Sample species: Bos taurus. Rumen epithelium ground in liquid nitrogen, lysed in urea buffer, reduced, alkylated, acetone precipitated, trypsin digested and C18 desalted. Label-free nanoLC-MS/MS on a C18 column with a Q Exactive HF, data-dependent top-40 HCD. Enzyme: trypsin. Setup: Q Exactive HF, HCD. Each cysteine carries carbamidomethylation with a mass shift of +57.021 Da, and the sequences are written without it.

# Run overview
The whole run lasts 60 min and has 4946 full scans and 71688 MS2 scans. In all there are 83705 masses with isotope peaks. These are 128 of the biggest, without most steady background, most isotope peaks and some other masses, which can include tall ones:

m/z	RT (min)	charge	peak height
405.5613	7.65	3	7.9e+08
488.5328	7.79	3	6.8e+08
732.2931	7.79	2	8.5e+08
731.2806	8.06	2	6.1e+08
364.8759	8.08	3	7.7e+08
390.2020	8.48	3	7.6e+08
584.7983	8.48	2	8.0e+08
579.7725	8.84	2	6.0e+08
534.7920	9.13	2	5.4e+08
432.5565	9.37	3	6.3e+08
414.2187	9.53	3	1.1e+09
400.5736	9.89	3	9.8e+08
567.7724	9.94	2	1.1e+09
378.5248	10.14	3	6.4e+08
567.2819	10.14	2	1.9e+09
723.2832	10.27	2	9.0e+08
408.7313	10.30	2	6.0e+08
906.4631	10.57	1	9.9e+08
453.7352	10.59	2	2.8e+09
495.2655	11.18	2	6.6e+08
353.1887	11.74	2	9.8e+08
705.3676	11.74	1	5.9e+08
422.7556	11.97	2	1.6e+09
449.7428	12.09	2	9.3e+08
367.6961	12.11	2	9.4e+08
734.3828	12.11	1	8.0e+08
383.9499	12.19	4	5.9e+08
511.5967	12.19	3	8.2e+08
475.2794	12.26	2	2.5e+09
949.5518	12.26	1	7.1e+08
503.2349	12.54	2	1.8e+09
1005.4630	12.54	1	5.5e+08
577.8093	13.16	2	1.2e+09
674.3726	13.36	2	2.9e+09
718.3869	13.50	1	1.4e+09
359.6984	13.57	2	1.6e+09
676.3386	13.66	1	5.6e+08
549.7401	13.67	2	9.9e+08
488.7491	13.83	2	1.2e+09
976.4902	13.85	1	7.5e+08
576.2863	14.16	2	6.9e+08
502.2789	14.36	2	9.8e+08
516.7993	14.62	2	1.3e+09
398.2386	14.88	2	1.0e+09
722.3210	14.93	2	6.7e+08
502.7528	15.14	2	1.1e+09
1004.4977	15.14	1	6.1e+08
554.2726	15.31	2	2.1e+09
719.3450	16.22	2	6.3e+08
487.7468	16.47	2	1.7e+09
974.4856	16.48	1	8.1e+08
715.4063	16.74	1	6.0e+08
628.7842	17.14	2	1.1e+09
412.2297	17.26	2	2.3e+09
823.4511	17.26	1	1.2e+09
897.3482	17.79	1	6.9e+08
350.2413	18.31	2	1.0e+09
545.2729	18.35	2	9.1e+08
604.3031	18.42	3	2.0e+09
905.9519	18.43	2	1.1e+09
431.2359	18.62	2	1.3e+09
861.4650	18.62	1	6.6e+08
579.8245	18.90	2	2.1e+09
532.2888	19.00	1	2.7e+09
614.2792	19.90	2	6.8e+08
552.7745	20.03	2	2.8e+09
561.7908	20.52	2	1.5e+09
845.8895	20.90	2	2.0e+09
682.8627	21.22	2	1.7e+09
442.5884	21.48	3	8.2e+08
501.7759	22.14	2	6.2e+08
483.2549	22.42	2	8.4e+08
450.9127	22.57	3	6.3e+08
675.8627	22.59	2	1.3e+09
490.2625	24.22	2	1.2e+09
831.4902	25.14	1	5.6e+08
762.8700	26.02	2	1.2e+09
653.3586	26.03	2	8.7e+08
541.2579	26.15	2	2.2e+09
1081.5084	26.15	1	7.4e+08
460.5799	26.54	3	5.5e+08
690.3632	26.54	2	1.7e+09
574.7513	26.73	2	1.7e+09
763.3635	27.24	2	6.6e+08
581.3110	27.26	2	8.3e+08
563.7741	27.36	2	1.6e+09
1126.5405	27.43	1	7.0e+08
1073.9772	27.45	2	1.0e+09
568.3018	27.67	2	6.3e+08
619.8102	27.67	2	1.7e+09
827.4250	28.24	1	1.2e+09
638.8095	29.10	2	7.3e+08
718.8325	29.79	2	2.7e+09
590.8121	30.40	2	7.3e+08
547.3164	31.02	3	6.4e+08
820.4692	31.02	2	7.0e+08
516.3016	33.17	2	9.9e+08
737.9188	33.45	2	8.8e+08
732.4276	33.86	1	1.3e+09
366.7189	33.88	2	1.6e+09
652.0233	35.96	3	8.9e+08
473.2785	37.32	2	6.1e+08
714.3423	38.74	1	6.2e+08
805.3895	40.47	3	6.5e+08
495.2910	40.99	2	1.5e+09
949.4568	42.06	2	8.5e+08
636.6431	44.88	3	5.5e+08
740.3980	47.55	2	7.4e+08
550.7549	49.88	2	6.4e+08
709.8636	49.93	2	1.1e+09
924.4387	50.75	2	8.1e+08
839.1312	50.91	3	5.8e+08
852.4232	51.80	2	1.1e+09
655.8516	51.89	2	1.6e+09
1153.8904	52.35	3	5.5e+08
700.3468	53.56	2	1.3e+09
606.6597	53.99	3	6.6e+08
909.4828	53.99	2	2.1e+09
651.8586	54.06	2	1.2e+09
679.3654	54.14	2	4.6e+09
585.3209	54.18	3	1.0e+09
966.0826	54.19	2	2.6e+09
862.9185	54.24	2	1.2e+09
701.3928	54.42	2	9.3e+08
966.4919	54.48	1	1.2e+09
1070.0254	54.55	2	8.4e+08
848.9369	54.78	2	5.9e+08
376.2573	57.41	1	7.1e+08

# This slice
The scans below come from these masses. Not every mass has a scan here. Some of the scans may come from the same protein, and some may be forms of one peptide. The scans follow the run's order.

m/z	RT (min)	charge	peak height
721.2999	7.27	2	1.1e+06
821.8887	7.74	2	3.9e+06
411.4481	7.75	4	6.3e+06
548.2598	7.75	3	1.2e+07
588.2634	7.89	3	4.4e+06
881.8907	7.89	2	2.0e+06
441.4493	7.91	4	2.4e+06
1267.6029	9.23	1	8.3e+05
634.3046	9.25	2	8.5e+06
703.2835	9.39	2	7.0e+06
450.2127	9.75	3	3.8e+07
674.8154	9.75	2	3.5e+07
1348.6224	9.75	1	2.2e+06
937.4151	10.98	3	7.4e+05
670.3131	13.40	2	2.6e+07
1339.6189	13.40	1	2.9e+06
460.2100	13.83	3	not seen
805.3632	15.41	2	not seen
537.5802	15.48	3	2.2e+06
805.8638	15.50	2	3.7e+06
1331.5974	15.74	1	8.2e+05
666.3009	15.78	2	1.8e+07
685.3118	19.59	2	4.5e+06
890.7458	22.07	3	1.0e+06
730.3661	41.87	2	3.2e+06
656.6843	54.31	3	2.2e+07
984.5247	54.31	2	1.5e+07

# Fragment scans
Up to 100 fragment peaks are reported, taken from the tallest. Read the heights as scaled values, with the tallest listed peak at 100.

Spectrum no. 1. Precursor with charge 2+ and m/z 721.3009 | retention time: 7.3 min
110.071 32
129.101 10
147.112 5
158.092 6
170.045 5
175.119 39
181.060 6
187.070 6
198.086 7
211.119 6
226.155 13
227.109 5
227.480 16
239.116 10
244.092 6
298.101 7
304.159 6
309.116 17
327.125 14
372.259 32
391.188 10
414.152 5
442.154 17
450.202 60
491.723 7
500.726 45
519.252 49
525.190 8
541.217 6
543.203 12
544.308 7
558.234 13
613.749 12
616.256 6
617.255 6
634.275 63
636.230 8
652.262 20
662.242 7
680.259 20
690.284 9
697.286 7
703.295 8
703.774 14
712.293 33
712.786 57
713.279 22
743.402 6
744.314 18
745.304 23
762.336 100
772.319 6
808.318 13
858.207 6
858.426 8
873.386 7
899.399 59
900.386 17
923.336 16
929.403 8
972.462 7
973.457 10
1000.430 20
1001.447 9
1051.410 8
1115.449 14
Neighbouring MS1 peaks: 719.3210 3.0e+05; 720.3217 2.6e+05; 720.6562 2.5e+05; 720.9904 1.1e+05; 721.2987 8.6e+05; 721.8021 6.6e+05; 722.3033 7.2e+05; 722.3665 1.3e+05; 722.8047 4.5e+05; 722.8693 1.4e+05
Hits:
1) [-17.0265]-QSQDTHQDQSER | 0.99
Source protein: Repetin (RPTN, A0A3Q1M4I0)
Assignments:
y1	175.119
y2	304.159
y3	391.188
y4	519.252
y5	634.275
y6	762.336
y7	899.399
y7++	450.202
y8	1000.430
y8++	500.726
y9	1115.449
y9++	558.234
b3	327.125
b4	442.154
b5	543.203
b6	680.259
b7	808.318
b8	923.336
b9	1051.410
y1-NH3	158.092
y5-H2O	616.256
y5-NH3	617.255
y6-H2O	744.314
y6-NH3	745.304
y8-H2O++	491.723
y10-NH3++	613.749
b2-H2O	181.060
b3-H2O	309.116
b5-H2O	525.190
b6-H2O	662.242
a6	652.262
prec-H2O++	712.293
prec-NH3++	712.786
internal QD	244.092
H immonium	110.071

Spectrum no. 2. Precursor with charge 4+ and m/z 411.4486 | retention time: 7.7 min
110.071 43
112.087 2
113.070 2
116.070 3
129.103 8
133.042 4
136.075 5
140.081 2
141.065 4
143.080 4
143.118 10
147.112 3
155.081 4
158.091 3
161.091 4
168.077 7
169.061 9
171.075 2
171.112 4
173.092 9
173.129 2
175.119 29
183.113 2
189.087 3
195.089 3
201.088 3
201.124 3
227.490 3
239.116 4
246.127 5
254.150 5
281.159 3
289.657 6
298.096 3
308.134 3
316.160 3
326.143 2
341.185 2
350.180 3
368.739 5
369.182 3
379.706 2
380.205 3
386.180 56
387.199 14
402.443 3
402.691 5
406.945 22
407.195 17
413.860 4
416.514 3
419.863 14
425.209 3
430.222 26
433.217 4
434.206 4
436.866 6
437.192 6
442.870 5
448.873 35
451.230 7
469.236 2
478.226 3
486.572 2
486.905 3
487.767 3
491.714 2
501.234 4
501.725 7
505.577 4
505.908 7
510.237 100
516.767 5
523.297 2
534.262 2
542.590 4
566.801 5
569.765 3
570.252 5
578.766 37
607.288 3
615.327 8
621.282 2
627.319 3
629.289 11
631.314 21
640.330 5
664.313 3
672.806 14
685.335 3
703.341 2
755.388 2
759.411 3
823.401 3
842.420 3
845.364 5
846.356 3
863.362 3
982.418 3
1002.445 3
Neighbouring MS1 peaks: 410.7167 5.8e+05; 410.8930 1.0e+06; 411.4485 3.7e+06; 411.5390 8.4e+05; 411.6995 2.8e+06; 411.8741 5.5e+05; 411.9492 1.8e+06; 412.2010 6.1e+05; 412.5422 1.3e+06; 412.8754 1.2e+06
Hits:
1) QGLSTHCSQTRPDR | 0.99
Source protein: Repetin (RPTN, A0A3Q1M4I0)
Assignments:
y1	175.119
y3	387.199
y7++	430.222
y8++	510.237
y9++	578.766
y9+++	386.180
y10++	629.289
y10+++	419.863
y11++	672.806
y11+++	448.873
y12+++	486.572
y13+++	505.577
y5-NH3	627.319
y8-NH3	1002.445
y8-H2O++	501.234
y8-NH3++	501.725
y9-H2O++	569.765
y9-NH3++	570.252
b2-H2O	168.077
b2-NH3	169.061
b3-H2O	281.159
b5-H2O	469.236
b6-NH3	607.288
a2	158.091
prec-H2O++++	406.945
prec-NH3++++	407.195
internal GL-CO	143.118
internal ST-CO	161.091
internal ST-H2O	171.075
internal GL	171.112
internal LS-CO	173.129
internal LS-H2O	183.113
internal ST	189.087
internal LS	201.124
internal TH	239.116
internal HC	298.096
internal STH-H2O	308.134
internal STH	326.143
H immonium	110.071
R-NH3 immonium	112.087
C(cam) immonium	133.042
y12+++ M+1	486.905
y13+++ M+1	505.908

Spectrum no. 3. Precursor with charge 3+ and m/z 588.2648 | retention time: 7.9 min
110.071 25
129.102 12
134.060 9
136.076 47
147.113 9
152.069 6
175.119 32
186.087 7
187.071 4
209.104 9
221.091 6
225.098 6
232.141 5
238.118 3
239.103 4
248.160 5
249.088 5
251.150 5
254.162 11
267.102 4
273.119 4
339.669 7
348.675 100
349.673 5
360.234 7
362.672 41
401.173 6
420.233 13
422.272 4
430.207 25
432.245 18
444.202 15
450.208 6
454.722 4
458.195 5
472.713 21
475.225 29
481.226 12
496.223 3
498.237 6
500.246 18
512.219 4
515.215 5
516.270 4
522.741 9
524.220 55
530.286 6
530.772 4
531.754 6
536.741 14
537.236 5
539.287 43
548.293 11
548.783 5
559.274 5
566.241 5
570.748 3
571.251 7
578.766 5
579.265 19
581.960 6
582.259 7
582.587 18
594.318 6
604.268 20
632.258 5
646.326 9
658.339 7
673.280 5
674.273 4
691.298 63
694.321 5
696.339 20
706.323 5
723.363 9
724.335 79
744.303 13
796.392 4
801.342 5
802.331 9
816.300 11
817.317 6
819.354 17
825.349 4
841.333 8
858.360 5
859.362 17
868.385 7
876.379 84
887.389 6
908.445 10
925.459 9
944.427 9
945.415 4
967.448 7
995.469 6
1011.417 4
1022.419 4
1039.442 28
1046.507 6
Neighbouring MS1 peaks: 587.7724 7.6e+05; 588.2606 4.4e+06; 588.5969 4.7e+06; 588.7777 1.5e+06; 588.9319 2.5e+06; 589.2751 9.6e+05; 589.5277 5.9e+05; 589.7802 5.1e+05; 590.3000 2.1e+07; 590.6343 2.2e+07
Hits:
1) LDRDSHYGQSEGQDR | 0.99
Source protein: Repetin (RPTN, A0A3Q1M4I0)
Assignments:
y1	175.119
y4	475.225
y4++	238.118
y5	604.268
y6	691.298
y7	819.354
y8	876.379
y9	1039.442
y14++	825.349
b4	500.246
b6	724.335
b6++	362.672
b7	887.389
b7++	444.202
b8	944.427
b8++	472.713
b9++	536.741
y2-NH3	273.119
y3-NH3	401.173
y4-NH3	458.195
y6-NH3	674.273
y7-H2O	801.342
y7-NH3	802.331
y8-H2O	858.360
y9-NH3	1022.419
b6-H2O	706.323
b10-H2O++	571.251
a6	696.339
prec-H2O+++	582.259
prec-NH3+++	582.587
internal GQ	186.087
internal EG	187.071
internal YG	221.091
internal SH	225.098
internal RDSH	496.223
H immonium	110.071
Y immonium	136.076

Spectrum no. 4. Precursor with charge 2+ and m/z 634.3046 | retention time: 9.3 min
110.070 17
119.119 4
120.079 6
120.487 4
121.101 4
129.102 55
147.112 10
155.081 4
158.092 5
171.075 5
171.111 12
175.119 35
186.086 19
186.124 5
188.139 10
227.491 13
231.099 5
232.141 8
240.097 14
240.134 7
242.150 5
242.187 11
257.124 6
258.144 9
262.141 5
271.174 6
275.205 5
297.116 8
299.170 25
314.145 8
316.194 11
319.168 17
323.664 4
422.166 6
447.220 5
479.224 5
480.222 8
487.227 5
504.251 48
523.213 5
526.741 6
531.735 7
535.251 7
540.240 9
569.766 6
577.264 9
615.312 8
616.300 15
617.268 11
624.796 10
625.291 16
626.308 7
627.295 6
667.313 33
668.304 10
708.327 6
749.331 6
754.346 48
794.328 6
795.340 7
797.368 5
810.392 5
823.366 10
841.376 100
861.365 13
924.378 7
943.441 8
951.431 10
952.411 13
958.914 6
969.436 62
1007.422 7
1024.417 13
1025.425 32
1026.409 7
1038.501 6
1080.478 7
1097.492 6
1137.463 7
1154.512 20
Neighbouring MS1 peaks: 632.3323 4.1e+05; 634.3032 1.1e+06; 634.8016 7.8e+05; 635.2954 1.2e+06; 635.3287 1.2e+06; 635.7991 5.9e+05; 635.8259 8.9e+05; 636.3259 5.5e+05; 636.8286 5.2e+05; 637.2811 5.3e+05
Hits:
1) LGQQSSYGQSGR | 0.99
Source protein: Repetin (RPTN, A0A3Q1M4I0)
Assignments:
y1	175.119
y2	232.141
y3	319.168
y5	504.251
y6	667.313
y7	754.346
y8	841.376
y9	969.436
y10	1097.492
y11	1154.512
b2	171.111
b3	299.170
y1-NH3	158.092
y5-NH3	487.227
y8-H2O	823.366
y9-H2O	951.431
y9-NH3	952.411
y10-H2O++	540.240
a3	271.174
prec-H2O++	625.291
internal GQ	186.086
internal QQ	257.124
internal GQQ	314.145

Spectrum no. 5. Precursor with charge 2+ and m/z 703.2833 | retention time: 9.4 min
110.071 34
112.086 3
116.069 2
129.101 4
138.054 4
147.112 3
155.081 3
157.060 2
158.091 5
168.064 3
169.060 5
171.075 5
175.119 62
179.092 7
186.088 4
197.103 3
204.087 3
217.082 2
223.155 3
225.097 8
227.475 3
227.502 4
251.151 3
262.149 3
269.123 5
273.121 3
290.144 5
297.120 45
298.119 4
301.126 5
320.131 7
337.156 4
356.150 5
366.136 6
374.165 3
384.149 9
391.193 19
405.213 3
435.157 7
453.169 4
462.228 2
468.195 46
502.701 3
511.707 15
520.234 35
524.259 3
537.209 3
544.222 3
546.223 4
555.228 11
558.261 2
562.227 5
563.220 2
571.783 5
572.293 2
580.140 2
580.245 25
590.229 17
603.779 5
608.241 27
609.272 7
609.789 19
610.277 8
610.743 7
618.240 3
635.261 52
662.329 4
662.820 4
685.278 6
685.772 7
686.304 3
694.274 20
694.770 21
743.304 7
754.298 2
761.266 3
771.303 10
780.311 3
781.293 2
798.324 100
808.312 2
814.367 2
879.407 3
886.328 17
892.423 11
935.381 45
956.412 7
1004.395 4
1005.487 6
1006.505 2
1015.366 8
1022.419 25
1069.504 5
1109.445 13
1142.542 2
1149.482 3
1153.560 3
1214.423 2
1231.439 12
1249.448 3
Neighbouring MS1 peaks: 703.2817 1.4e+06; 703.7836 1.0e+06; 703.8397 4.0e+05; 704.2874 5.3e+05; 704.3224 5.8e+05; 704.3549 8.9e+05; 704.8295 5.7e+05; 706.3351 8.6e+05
Hits:
1) [-17.0265]-QGQSSHYDETDR | 0.99
Source protein: Repetin (RPTN, A0A3Q1M4I0)
Assignments:
y1	175.119
y2	290.144
y3	391.193
y4	520.234
y5	635.261
y6	798.324
y7	935.381
y7++	468.195
y8	1022.419
y8++	511.707
y9	1109.445
y9++	555.228
b2	169.060
b3	297.120
b4	384.149
b6	608.241
b7	771.303
b8	886.328
b9	1015.366
b11	1231.439
y1-NH3	158.091
y2-NH3	273.121
y3-NH3	374.165
y5-NH3	618.240
y6-H2O	780.311
y6-NH3	781.293
y8-H2O	1004.395
y8-H2O++	502.701
y9-H2O++	546.223
y10-NH3++	610.743
b4-H2O	366.136
b5-H2O	453.169
b6-H2O	590.229
b8-NH3++	435.157
b11-NH3	1214.423
a3	269.123
a6	580.245
a7	743.304
prec-H2O++	694.274
prec-NH3++	694.770
internal GQ	186.088
internal SH-CO	197.103
internal TD	217.082
internal SH	225.097
H immonium	110.071
R-NH3 immonium	112.086

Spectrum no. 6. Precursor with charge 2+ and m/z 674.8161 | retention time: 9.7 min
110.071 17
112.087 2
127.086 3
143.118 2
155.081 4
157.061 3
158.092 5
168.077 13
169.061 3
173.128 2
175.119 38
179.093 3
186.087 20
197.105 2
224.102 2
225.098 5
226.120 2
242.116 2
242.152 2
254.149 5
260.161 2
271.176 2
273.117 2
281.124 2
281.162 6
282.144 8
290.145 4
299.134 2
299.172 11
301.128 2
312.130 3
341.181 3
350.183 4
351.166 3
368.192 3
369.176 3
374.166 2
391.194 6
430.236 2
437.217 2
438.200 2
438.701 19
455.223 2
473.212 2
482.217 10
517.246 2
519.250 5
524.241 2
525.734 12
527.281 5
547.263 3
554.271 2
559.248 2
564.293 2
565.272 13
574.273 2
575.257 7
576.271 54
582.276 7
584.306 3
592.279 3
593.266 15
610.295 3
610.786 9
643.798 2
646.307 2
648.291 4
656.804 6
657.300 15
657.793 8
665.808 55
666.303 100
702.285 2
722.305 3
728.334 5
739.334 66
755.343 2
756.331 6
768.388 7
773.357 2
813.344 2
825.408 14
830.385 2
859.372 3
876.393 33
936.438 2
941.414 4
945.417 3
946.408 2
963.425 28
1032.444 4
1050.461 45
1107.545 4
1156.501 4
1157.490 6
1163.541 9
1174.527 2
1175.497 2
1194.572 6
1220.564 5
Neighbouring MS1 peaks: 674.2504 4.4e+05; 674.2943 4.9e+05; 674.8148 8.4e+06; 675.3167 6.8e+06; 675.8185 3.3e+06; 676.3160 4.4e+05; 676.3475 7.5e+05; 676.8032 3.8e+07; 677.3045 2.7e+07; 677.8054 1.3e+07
Hits:
1) QGLSSHYGQTDR | 0.99
Source protein: Repetin (RPTN, A0A3Q1M4I0)
Assignments:
y1	175.119
y2	290.145
y3	391.194
y4	519.250
y5	576.271
y6	739.334
y7	876.393
y7++	438.701
y8	963.425
y8++	482.217
y9	1050.461
y9++	525.734
y10	1163.541
y10++	582.276
y11	1220.564
y11++	610.786
b2	186.087
b3	299.172
b6	610.295
b7	773.357
b8	830.385
y2-NH3	273.117
y3-NH3	374.166
y5-NH3	559.248
y6-NH3	722.305
y7-NH3	859.372
y8-H2O	945.417
y8-NH3	946.408
y8-H2O++	473.212
y9-H2O	1032.444
b2-H2O	168.077
b2-NH3	169.061
b3-H2O	281.162
b3-NH3	282.144
b4-H2O	368.192
b4-NH3	369.176
b5-H2O	455.223
b6-H2O	592.279
b6-NH3	593.266
b7-H2O	755.343
b7-NH3	756.331
b8-NH3	813.344
b9-NH3	941.414
b11-H2O	1156.501
b11-NH3	1157.490
a2	158.092
a3	271.176
prec-H2O++	665.808
prec-NH3++	666.303
internal SH-CO	197.105
internal SH	225.098
internal HY	301.128
internal SSH	312.130
H immonium	110.071
R-NH3 immonium	112.087

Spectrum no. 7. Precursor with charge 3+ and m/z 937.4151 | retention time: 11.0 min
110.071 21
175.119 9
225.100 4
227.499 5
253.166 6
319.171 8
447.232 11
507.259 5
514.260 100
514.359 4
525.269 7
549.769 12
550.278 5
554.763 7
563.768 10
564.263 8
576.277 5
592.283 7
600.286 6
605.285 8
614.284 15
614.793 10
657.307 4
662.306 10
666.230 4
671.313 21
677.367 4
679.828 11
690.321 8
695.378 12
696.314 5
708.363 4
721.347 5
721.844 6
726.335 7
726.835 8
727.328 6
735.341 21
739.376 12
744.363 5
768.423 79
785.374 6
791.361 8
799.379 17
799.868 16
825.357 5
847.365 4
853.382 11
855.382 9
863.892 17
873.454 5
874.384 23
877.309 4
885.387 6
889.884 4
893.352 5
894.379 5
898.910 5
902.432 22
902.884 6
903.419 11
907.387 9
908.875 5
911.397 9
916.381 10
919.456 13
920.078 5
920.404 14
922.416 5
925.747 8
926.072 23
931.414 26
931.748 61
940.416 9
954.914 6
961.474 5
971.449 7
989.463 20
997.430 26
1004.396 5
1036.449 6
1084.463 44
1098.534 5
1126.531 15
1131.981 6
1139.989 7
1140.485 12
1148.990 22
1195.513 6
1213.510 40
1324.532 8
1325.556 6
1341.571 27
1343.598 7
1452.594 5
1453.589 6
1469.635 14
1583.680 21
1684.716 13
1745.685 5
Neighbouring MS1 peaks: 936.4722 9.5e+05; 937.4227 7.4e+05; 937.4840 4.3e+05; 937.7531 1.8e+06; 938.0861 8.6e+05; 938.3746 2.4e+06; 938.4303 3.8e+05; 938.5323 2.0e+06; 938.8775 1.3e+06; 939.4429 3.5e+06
Hits:
1) LREDPQYSHTNQQESGSYNEQSGR | 0.99
Source protein: Repetin (RPTN, A0A3Q1M4I0)
Assignments:
y1	175.119
y3	319.171
y4	447.232
y5	576.277
y6	690.321
y7	853.382
y8	940.416
y9	997.430
y10	1084.463
y11	1213.510
y12	1341.571
y13	1469.635
y14	1583.680
y15	1684.716
y16++	911.397
y17++	954.914
y18++	1036.449
y20++	1148.990
b4	514.260
b6	739.376
b7	902.432
b8	989.463
b9	1126.531
b9++	563.768
b10++	614.284
b11++	671.313
b12++	735.341
b13++	799.379
b14++	863.892
y8-H2O	922.416
y11-H2O	1195.513
y12-NH3	1324.532
y13-NH3	1452.594
y16-NH3++	902.884
y20-H2O++	1139.989
y20-NH3++	1140.485
b2-NH3	253.166
b8-H2O	971.449
b9-H2O++	554.763
b10-H2O++	605.285
b11-H2O++	662.306
b12-H2O++	726.335
b12-NH3++	726.835
b14-NH3++	855.382
b15-NH3++	898.910
a8	961.474
a9	1098.534
prec-H2O+++	931.414
prec-NH3+++	931.748
internal SH	225.100
H immonium	110.071
y13-NH3 M+1	1453.589

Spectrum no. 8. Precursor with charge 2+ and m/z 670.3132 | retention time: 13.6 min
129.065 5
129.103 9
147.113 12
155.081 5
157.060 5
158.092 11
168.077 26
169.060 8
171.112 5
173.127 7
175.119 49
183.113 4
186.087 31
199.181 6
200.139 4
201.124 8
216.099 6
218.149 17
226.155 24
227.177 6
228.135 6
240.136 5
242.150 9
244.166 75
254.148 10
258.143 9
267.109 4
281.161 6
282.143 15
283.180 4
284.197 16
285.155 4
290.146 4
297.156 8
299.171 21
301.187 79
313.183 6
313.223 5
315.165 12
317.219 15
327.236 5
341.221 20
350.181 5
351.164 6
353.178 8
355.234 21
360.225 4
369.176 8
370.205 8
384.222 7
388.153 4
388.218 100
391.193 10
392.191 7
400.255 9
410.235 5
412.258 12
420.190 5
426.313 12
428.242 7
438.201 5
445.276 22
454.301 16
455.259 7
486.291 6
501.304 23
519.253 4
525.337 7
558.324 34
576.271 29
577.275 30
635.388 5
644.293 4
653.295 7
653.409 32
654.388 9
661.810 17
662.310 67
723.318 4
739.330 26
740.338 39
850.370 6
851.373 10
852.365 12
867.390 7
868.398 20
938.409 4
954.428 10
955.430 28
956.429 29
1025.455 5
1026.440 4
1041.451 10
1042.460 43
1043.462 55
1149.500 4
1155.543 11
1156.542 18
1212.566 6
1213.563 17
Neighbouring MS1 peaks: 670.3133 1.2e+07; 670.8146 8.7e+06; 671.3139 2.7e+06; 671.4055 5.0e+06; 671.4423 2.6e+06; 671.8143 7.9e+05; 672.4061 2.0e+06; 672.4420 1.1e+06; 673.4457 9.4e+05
Hits:
1) QGLSSQYGQTDR | 0.99
Source protein: Repetin (RPTN, A0A3Q1M4I0)
Assignments:
y1	175.119
y2	290.146
y3	391.193
y4	519.253
y5	576.271
y6	739.330
y7	867.390
y8	954.428
y9	1041.451
b2	186.087
b3	299.171
y7-NH3	850.370
b2-H2O	168.077
b2-NH3	169.060
b3-H2O	281.161
b3-NH3	282.143
b4-NH3	369.176
a2	158.092
prec-NH3++	661.810

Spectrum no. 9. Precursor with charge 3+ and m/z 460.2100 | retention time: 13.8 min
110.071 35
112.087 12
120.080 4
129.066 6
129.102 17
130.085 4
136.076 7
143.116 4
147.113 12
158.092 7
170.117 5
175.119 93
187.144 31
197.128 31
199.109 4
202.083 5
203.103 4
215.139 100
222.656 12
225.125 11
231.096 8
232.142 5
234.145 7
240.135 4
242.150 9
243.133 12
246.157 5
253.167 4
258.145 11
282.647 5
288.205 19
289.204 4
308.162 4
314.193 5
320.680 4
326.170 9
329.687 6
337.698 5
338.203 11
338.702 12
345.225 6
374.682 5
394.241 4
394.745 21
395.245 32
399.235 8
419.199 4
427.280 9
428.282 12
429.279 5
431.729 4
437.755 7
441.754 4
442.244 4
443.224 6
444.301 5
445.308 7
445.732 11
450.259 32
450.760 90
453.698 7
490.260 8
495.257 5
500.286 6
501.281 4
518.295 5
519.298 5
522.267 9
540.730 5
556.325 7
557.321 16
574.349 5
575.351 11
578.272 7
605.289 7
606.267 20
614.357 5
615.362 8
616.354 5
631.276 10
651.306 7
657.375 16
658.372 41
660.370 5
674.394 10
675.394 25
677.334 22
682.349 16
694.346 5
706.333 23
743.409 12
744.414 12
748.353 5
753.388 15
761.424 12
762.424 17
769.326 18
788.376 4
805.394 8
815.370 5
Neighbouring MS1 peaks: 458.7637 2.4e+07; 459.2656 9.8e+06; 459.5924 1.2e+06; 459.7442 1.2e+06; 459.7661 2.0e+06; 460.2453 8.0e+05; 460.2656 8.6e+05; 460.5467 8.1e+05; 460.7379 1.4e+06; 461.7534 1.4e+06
Hits:
1) QGLSSHYGQMDR | 0.90
Source protein: Repetin (RPTN, A0A3Q1M4I0)
Assignments:
y1	175.119
y5	606.267
y6	769.326
y7++	453.698
y9++	540.730
a2	158.092
H immonium	110.071
R-NH3 immonium	112.087
Y immonium	136.076

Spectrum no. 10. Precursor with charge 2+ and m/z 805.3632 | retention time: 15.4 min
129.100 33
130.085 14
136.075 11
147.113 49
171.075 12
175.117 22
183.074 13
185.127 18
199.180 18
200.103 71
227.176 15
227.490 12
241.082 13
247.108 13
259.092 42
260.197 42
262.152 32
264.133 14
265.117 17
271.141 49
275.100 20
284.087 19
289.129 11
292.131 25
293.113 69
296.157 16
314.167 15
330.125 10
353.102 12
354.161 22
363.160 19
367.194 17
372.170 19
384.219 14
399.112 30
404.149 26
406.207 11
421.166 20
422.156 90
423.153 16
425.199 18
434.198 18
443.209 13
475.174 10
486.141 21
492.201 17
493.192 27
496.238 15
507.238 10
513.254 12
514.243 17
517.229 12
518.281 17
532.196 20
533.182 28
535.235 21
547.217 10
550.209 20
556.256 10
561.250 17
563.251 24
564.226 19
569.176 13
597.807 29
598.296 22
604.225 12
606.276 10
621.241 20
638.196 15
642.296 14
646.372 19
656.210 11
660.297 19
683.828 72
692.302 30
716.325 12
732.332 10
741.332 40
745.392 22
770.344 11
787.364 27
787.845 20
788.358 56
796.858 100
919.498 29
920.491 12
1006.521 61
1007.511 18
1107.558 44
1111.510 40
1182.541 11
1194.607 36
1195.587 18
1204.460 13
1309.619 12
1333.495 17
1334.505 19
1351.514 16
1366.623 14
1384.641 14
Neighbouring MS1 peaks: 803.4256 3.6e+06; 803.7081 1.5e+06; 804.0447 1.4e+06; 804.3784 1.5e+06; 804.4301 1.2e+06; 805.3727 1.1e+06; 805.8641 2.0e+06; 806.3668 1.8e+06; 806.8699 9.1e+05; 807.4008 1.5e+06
Hits:
1) ENGDSTSLCKEELK | 0.90
Source protein: Repetin (RPTN, A0A3Q1M4I0)
Assignments:
y1	147.113
y2	260.197
y4	518.281
y5	646.372
y7	919.498
y8	1006.521
y9	1107.558
y10	1194.607
y10++	597.807
y11	1309.619
y12++	683.828
b6	604.225
b13++	732.332
y1-NH3	130.085
b3-NH3	284.087
b4-NH3	399.112
b5-NH3	486.141
b11-NH3	1204.460
prec-NH3++	796.858
internal CKEE	547.217

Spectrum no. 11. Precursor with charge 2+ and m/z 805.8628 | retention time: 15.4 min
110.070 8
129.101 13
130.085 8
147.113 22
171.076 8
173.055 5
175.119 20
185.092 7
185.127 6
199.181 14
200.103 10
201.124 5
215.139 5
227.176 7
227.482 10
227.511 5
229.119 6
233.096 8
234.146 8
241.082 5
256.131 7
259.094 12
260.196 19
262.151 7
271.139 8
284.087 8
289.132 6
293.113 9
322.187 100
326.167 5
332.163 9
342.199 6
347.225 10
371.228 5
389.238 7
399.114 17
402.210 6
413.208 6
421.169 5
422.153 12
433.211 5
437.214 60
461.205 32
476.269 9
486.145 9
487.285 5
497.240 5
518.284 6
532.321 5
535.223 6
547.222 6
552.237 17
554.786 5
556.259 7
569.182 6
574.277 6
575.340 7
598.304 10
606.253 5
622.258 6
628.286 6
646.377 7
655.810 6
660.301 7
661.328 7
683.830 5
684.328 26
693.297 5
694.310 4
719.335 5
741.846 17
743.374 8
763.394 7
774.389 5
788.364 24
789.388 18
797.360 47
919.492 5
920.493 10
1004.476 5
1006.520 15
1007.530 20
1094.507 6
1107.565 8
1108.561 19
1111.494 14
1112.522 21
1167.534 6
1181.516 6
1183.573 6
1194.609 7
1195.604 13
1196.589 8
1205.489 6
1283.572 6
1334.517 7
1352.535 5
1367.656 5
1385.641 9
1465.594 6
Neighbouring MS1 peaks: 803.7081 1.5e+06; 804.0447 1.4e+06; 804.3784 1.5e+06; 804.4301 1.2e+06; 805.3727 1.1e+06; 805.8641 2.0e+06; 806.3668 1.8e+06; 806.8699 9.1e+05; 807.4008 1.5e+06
Against scan 10, this peptide measures about 1.00 Da heavier. Shared peaks include that scan's y2, y4, y5, y7, y8, y9, y10 and y12++.
Hits:
1) EN[+0.9840]GDSTSLCKEELK | 0.90
Source protein: Repetin (RPTN, A0A3Q1M4I0)
Assignments:
y1	147.113
y2	260.196
y3	389.238
y4	518.284
y5	646.377
y7	919.492
y8	1006.520
y9	1107.565
y10	1194.609
y12++	683.830
b10++	547.222
y1-H2O	129.101
y1-NH3	130.085
y3-H2O	371.228
y6-NH3	789.388
b3-H2O	284.087
b4-H2O	399.114
b5-H2O	486.145
b12-NH3	1334.517
prec-NH3++	797.360

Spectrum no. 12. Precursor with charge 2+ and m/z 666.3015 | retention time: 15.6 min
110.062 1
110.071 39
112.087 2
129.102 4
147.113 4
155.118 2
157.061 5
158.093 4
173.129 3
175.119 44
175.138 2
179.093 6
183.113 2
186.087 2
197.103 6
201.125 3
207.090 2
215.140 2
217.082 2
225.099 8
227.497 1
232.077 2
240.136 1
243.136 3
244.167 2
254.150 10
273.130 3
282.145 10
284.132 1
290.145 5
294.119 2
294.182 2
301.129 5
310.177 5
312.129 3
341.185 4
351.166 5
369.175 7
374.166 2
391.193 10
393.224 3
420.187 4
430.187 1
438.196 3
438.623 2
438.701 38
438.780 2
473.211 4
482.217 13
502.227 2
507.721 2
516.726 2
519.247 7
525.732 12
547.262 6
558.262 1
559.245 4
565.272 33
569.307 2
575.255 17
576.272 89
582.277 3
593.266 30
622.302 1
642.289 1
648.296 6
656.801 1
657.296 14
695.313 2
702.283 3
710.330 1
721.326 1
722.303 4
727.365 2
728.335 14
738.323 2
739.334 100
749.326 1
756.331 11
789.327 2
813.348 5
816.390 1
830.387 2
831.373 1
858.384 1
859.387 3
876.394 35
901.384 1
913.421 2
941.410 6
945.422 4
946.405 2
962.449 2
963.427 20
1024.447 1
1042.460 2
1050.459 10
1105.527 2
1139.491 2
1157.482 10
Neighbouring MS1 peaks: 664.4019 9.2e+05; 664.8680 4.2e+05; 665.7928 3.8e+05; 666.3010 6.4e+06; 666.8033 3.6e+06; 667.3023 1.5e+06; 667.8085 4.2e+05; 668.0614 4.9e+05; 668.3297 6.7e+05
Relative to scan 6, the neutral mass is about 17.03 Da lighter. Shared peaks include scan 6's y6, y7, y7++, y8, y8++, y9, y9++ and y10++. Moved by the same mass: scan 6's b3 to 282.145, b6 to 593.266, b7 to 756.331, b8 to 813.348.
Hits:
1) [-17.0265]-QGLSSHYGQTDR | 0.99
Source protein: Repetin (RPTN, A0A3Q1M4I0)
Assignments:
y1	175.119
y2	290.145
y3	391.193
y4	519.247
y5	576.272
y6	739.334
y7	876.394
y7++	438.701
y8	963.427
y8++	482.217
y9	1050.459
y9++	525.732
y10++	582.277
b3	282.145
b4	369.175
b6	593.266
b7	756.331
b8	813.348
b9	941.410
b10	1042.460
b11	1157.482
y1-NH3	158.093
y3-NH3	374.166
y4-NH3	502.227
y5-H2O	558.262
y5-NH3	559.245
y6-H2O	721.326
y6-NH3	722.303
y7-H2O	858.384
y7-NH3++	430.187
y8-H2O	945.422
y8-NH3	946.405
y8-H2O++	473.211
y9-H2O++	516.726
b4-H2O	351.166
b5-H2O	438.196
b6-H2O	575.255
b7-H2O	738.323
b10-H2O	1024.447
a3	254.150
a6	565.272
a7	728.335
a9	913.421
prec-H2O++	657.296
internal LS-CO	173.129
internal LS-H2O	183.113
internal GQ	186.087
internal SH-CO	197.103
internal LS	201.125
internal TD	217.082
internal SH	225.099
internal SSH-H2O	294.119
internal HY	301.129
internal SSH	312.129
H immonium	110.071
R-NH3 immonium	112.087

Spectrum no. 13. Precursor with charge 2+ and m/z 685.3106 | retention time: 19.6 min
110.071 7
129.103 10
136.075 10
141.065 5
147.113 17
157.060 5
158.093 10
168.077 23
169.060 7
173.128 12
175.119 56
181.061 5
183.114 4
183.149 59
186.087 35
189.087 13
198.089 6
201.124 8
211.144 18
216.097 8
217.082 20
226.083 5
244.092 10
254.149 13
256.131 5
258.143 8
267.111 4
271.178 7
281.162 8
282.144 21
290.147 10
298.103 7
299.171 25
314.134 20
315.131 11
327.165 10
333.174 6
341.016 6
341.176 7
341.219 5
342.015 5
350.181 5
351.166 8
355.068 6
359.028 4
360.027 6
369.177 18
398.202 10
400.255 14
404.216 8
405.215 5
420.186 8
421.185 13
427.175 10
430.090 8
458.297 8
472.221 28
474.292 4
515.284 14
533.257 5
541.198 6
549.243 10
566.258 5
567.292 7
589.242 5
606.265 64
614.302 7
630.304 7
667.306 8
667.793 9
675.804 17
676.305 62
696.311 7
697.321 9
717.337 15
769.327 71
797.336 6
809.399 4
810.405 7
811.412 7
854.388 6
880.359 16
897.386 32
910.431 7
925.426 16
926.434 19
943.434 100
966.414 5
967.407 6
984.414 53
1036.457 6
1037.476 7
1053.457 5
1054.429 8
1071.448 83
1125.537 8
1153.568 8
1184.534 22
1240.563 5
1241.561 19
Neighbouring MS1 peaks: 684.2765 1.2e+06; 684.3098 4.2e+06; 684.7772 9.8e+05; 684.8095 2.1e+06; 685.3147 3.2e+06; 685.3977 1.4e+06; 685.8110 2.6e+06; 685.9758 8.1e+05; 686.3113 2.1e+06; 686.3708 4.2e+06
Hits:
1) QGLSSQYGQMDR | 0.99
Source protein: Repetin (RPTN, A0A3Q1M4I0)
Assignments:
y1	175.119
y2	290.147
y3	421.185
y4	549.243
y5	606.265
y6	769.327
y7	897.386
y8	984.414
y9	1071.448
y10	1184.534
y11	1241.561
b2	186.087
b3	299.171
y5-NH3	589.242
y7-NH3	880.359
y8-H2O	966.414
y9-NH3	1054.429
b2-H2O	168.077
b2-NH3	169.060
b3-H2O	281.162
b3-NH3	282.144
b4-NH3	369.177
a2	158.093
a3	271.178
prec-H2O++	676.305
internal LS-CO	173.128
internal SQ-H2O	198.089
internal LS	201.124
internal SQ	216.097
internal GLS	258.143
Y immonium	136.075
Probably mixed in: QDAQDLYEAGEK (2+, m/z 683.81): y1 147.113, b2 244.092, b3 315.131, y3 333.174, y5 533.257, y7 809.399

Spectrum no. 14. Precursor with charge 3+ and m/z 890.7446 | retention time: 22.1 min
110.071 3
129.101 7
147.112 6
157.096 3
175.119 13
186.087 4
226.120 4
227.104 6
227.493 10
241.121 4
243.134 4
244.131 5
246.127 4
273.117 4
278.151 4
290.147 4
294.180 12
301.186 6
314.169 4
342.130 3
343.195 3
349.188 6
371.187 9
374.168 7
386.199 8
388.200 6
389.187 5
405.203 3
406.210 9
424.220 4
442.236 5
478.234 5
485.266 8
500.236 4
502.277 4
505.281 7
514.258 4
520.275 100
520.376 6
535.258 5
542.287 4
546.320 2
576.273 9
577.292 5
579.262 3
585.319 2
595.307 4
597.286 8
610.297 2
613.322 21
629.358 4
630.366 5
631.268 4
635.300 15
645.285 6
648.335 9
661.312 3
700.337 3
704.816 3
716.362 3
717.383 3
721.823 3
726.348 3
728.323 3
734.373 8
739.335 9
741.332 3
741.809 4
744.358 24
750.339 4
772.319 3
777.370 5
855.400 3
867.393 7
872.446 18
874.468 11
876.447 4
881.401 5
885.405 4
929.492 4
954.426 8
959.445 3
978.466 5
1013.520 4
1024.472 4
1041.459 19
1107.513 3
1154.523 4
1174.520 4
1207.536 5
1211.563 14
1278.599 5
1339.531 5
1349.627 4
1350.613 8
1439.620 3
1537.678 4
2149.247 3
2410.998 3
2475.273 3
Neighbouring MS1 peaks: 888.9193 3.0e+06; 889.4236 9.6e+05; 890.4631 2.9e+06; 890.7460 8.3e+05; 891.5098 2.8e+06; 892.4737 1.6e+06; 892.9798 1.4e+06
Hits:
1) QGLSSHYGQTDRQGLSSQYGQTDR with an M+1 precursor | 0.80
2) QGLSSHYGQTDRQ[+0.9840]GLSSQYGQTDR | 0.15
Source protein: Repetin (RPTN, A0A3Q1M4I0)
Assignments under the best match:
y1	175.119
y2	290.147
y5	576.273
y6	739.335
y7	867.393
y8	954.426
y9	1041.459
y11	1211.563
b2	186.087
b4	386.199
b6	610.297
b11	1174.520
y2-NH3	273.117
y3-NH3	374.168
y11-H2O++	597.286
y12-H2O++	661.312
H immonium	110.071

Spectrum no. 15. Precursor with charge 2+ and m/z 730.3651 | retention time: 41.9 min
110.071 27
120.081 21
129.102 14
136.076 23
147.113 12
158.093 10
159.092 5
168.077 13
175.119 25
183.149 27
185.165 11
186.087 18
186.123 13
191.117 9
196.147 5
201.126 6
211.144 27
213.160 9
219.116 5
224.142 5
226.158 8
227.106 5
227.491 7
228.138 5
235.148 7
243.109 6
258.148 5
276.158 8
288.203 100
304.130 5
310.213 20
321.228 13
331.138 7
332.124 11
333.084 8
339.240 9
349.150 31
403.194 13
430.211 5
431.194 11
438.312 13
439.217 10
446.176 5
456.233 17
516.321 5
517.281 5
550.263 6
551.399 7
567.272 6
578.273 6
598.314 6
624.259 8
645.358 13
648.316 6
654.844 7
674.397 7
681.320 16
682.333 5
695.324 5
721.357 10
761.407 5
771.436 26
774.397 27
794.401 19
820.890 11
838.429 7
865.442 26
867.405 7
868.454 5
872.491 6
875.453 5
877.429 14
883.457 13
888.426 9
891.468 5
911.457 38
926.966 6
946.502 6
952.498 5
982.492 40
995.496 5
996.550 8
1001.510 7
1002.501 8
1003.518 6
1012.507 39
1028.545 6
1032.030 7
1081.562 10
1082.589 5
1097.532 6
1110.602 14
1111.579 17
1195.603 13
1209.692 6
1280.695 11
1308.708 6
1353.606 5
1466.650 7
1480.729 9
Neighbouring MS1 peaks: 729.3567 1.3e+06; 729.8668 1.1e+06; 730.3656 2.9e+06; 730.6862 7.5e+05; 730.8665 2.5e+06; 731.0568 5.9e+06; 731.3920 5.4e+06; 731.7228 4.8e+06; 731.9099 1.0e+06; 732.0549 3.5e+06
Hits:
1) QGYVFALNQYEK | 0.99
Source protein: Repetin (RPTN, A0A3Q1M4I0)
Assignments:
y1	147.113
y2	276.158
y3	439.217
y4	567.272
y5	681.320
y6	794.401
y7	865.442
y8	1012.507
y9	1111.579
b2	186.087
b3	349.150
y1-H2O	129.102
y2-H2O	258.148
b2-H2O	168.077
b3-H2O	331.138
b3-NH3	332.124
b4-H2O	430.211
b4-NH3	431.194
b6-H2O	648.316
a2	158.093
prec-H2O++	721.357
F immonium	120.081
Y immonium	136.076

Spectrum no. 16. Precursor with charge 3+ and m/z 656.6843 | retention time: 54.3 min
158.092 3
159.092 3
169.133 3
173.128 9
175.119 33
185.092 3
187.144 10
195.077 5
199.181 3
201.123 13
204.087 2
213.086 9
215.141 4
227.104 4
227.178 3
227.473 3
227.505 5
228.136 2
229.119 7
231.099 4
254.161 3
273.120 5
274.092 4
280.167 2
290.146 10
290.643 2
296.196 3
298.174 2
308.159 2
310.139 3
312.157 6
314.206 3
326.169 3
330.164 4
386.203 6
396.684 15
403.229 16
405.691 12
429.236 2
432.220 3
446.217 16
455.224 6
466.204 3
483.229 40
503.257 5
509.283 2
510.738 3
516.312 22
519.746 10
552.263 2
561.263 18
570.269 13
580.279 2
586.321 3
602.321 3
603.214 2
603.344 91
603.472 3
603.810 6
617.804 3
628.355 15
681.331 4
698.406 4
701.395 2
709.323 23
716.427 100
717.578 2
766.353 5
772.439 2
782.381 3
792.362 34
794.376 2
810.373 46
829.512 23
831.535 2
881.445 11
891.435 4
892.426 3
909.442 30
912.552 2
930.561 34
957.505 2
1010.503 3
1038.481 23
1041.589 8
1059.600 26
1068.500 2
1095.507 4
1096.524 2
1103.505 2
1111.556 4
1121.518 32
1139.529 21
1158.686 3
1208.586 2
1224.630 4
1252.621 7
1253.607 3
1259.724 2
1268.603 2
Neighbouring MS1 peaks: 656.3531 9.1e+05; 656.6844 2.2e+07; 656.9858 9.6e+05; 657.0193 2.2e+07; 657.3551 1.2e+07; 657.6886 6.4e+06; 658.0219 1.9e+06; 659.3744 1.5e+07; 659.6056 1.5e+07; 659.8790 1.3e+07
Hits:
1) RPNDPETVETILSLLDR | 0.99
Source protein: Repetin (RPTN, A0A3Q1M4I0)
Assignments:
y1	175.119
y2	290.146
y3	403.229
y4	516.312
y5	603.344
y6	716.427
y7	829.512
y8	930.561
y9	1059.600
y11	1259.724
b2	254.161
b4	483.229
b5	580.279
b5++	290.643
b6	709.323
b7	810.373
b7++	405.691
b8	909.442
b8++	455.224
b9	1038.481
b9++	519.746
b10	1139.529
b10++	570.269
b11	1252.621
y1-NH3	158.092
y2-NH3	273.120
y3-NH3	386.203
y5-NH3	586.321
y8-H2O	912.552
y9-H2O	1041.589
b4-NH3	466.204
b7-H2O	792.362
b7-H2O++	396.684
b8-H2O	891.435
b8-H2O++	446.217
b9-H2O++	510.738
b10-H2O	1121.518
b10-H2O++	561.263
b11-H2O++	617.804
a6	681.331
a7	782.381
a8	881.445
internal TV-CO	173.128
internal DP-CO	185.092
internal TI-CO	187.144
internal TV	201.123
internal DP	213.086
internal TI	215.141
internal PE	227.104
internal VE	229.119
internal ET	231.099
internal ILS-H2O	296.196
internal ETV-H2O	312.157
internal ILS	314.206
internal ETV	330.164
internal SLLD	429.236

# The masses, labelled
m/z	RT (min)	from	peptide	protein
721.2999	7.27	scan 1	[-17.0265]-QSQDTHQDQSER	RPTN
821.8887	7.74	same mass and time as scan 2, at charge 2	QGLSTHCSQTRPDR	RPTN
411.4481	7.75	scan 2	QGLSTHCSQTRPDR	RPTN
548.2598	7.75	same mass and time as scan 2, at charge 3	QGLSTHCSQTRPDR	RPTN
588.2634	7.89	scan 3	LDRDSHYGQSEGQDR	RPTN
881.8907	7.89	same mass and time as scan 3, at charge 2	LDRDSHYGQSEGQDR	RPTN
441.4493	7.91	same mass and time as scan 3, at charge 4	LDRDSHYGQSEGQDR	RPTN
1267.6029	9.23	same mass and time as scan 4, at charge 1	LGQQSSYGQSGR	RPTN
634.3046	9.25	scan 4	LGQQSSYGQSGR	RPTN
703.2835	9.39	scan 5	[-17.0265]-QGQSSHYDETDR	RPTN
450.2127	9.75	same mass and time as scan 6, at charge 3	QGLSSHYGQTDR	RPTN
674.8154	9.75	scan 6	QGLSSHYGQTDR	RPTN
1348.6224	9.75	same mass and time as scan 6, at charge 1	QGLSSHYGQTDR	RPTN
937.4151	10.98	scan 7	LREDPQYSHTNQQESGSYNEQSGR	RPTN
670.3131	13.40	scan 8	QGLSSQYGQTDR	RPTN
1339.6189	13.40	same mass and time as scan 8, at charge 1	QGLSSQYGQTDR	RPTN
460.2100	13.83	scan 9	QGLSSHYGQMDR	RPTN
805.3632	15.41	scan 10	ENGDSTSLCKEELK	RPTN
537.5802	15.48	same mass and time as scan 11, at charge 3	EN[+0.9840]GDSTSLCKEELK	RPTN
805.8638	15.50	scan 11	EN[+0.9840]GDSTSLCKEELK	RPTN
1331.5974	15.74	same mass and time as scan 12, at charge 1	[-17.0265]-QGLSSHYGQTDR	RPTN
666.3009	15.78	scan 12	[-17.0265]-QGLSSHYGQTDR	RPTN
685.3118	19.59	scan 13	QGLSSQYGQMDR	RPTN
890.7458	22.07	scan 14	QGLSSHYGQTDRQGLSSQYGQTDR with an M+1 precursor (uncertain)	RPTN
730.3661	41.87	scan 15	QGYVFALNQYEK	RPTN
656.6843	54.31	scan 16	RPNDPETVETILSLLDR	RPTN
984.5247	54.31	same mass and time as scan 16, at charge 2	RPNDPETVETILSLLDR	RPTN

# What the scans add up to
- Scans 1, 2, 3, 4, 5, 6, 7, 8, 9, 10, 11, 12, 13, 14, 15 and 16: 14 peptides of Repetin (RPTN, A0A3Q1M4I0). These scans cover residues 21-34, 47-63, 140-151, 164-178, 210-221, 234-269, 294-307, 332-379, 392-403 and 452-463 of its 1236 residues.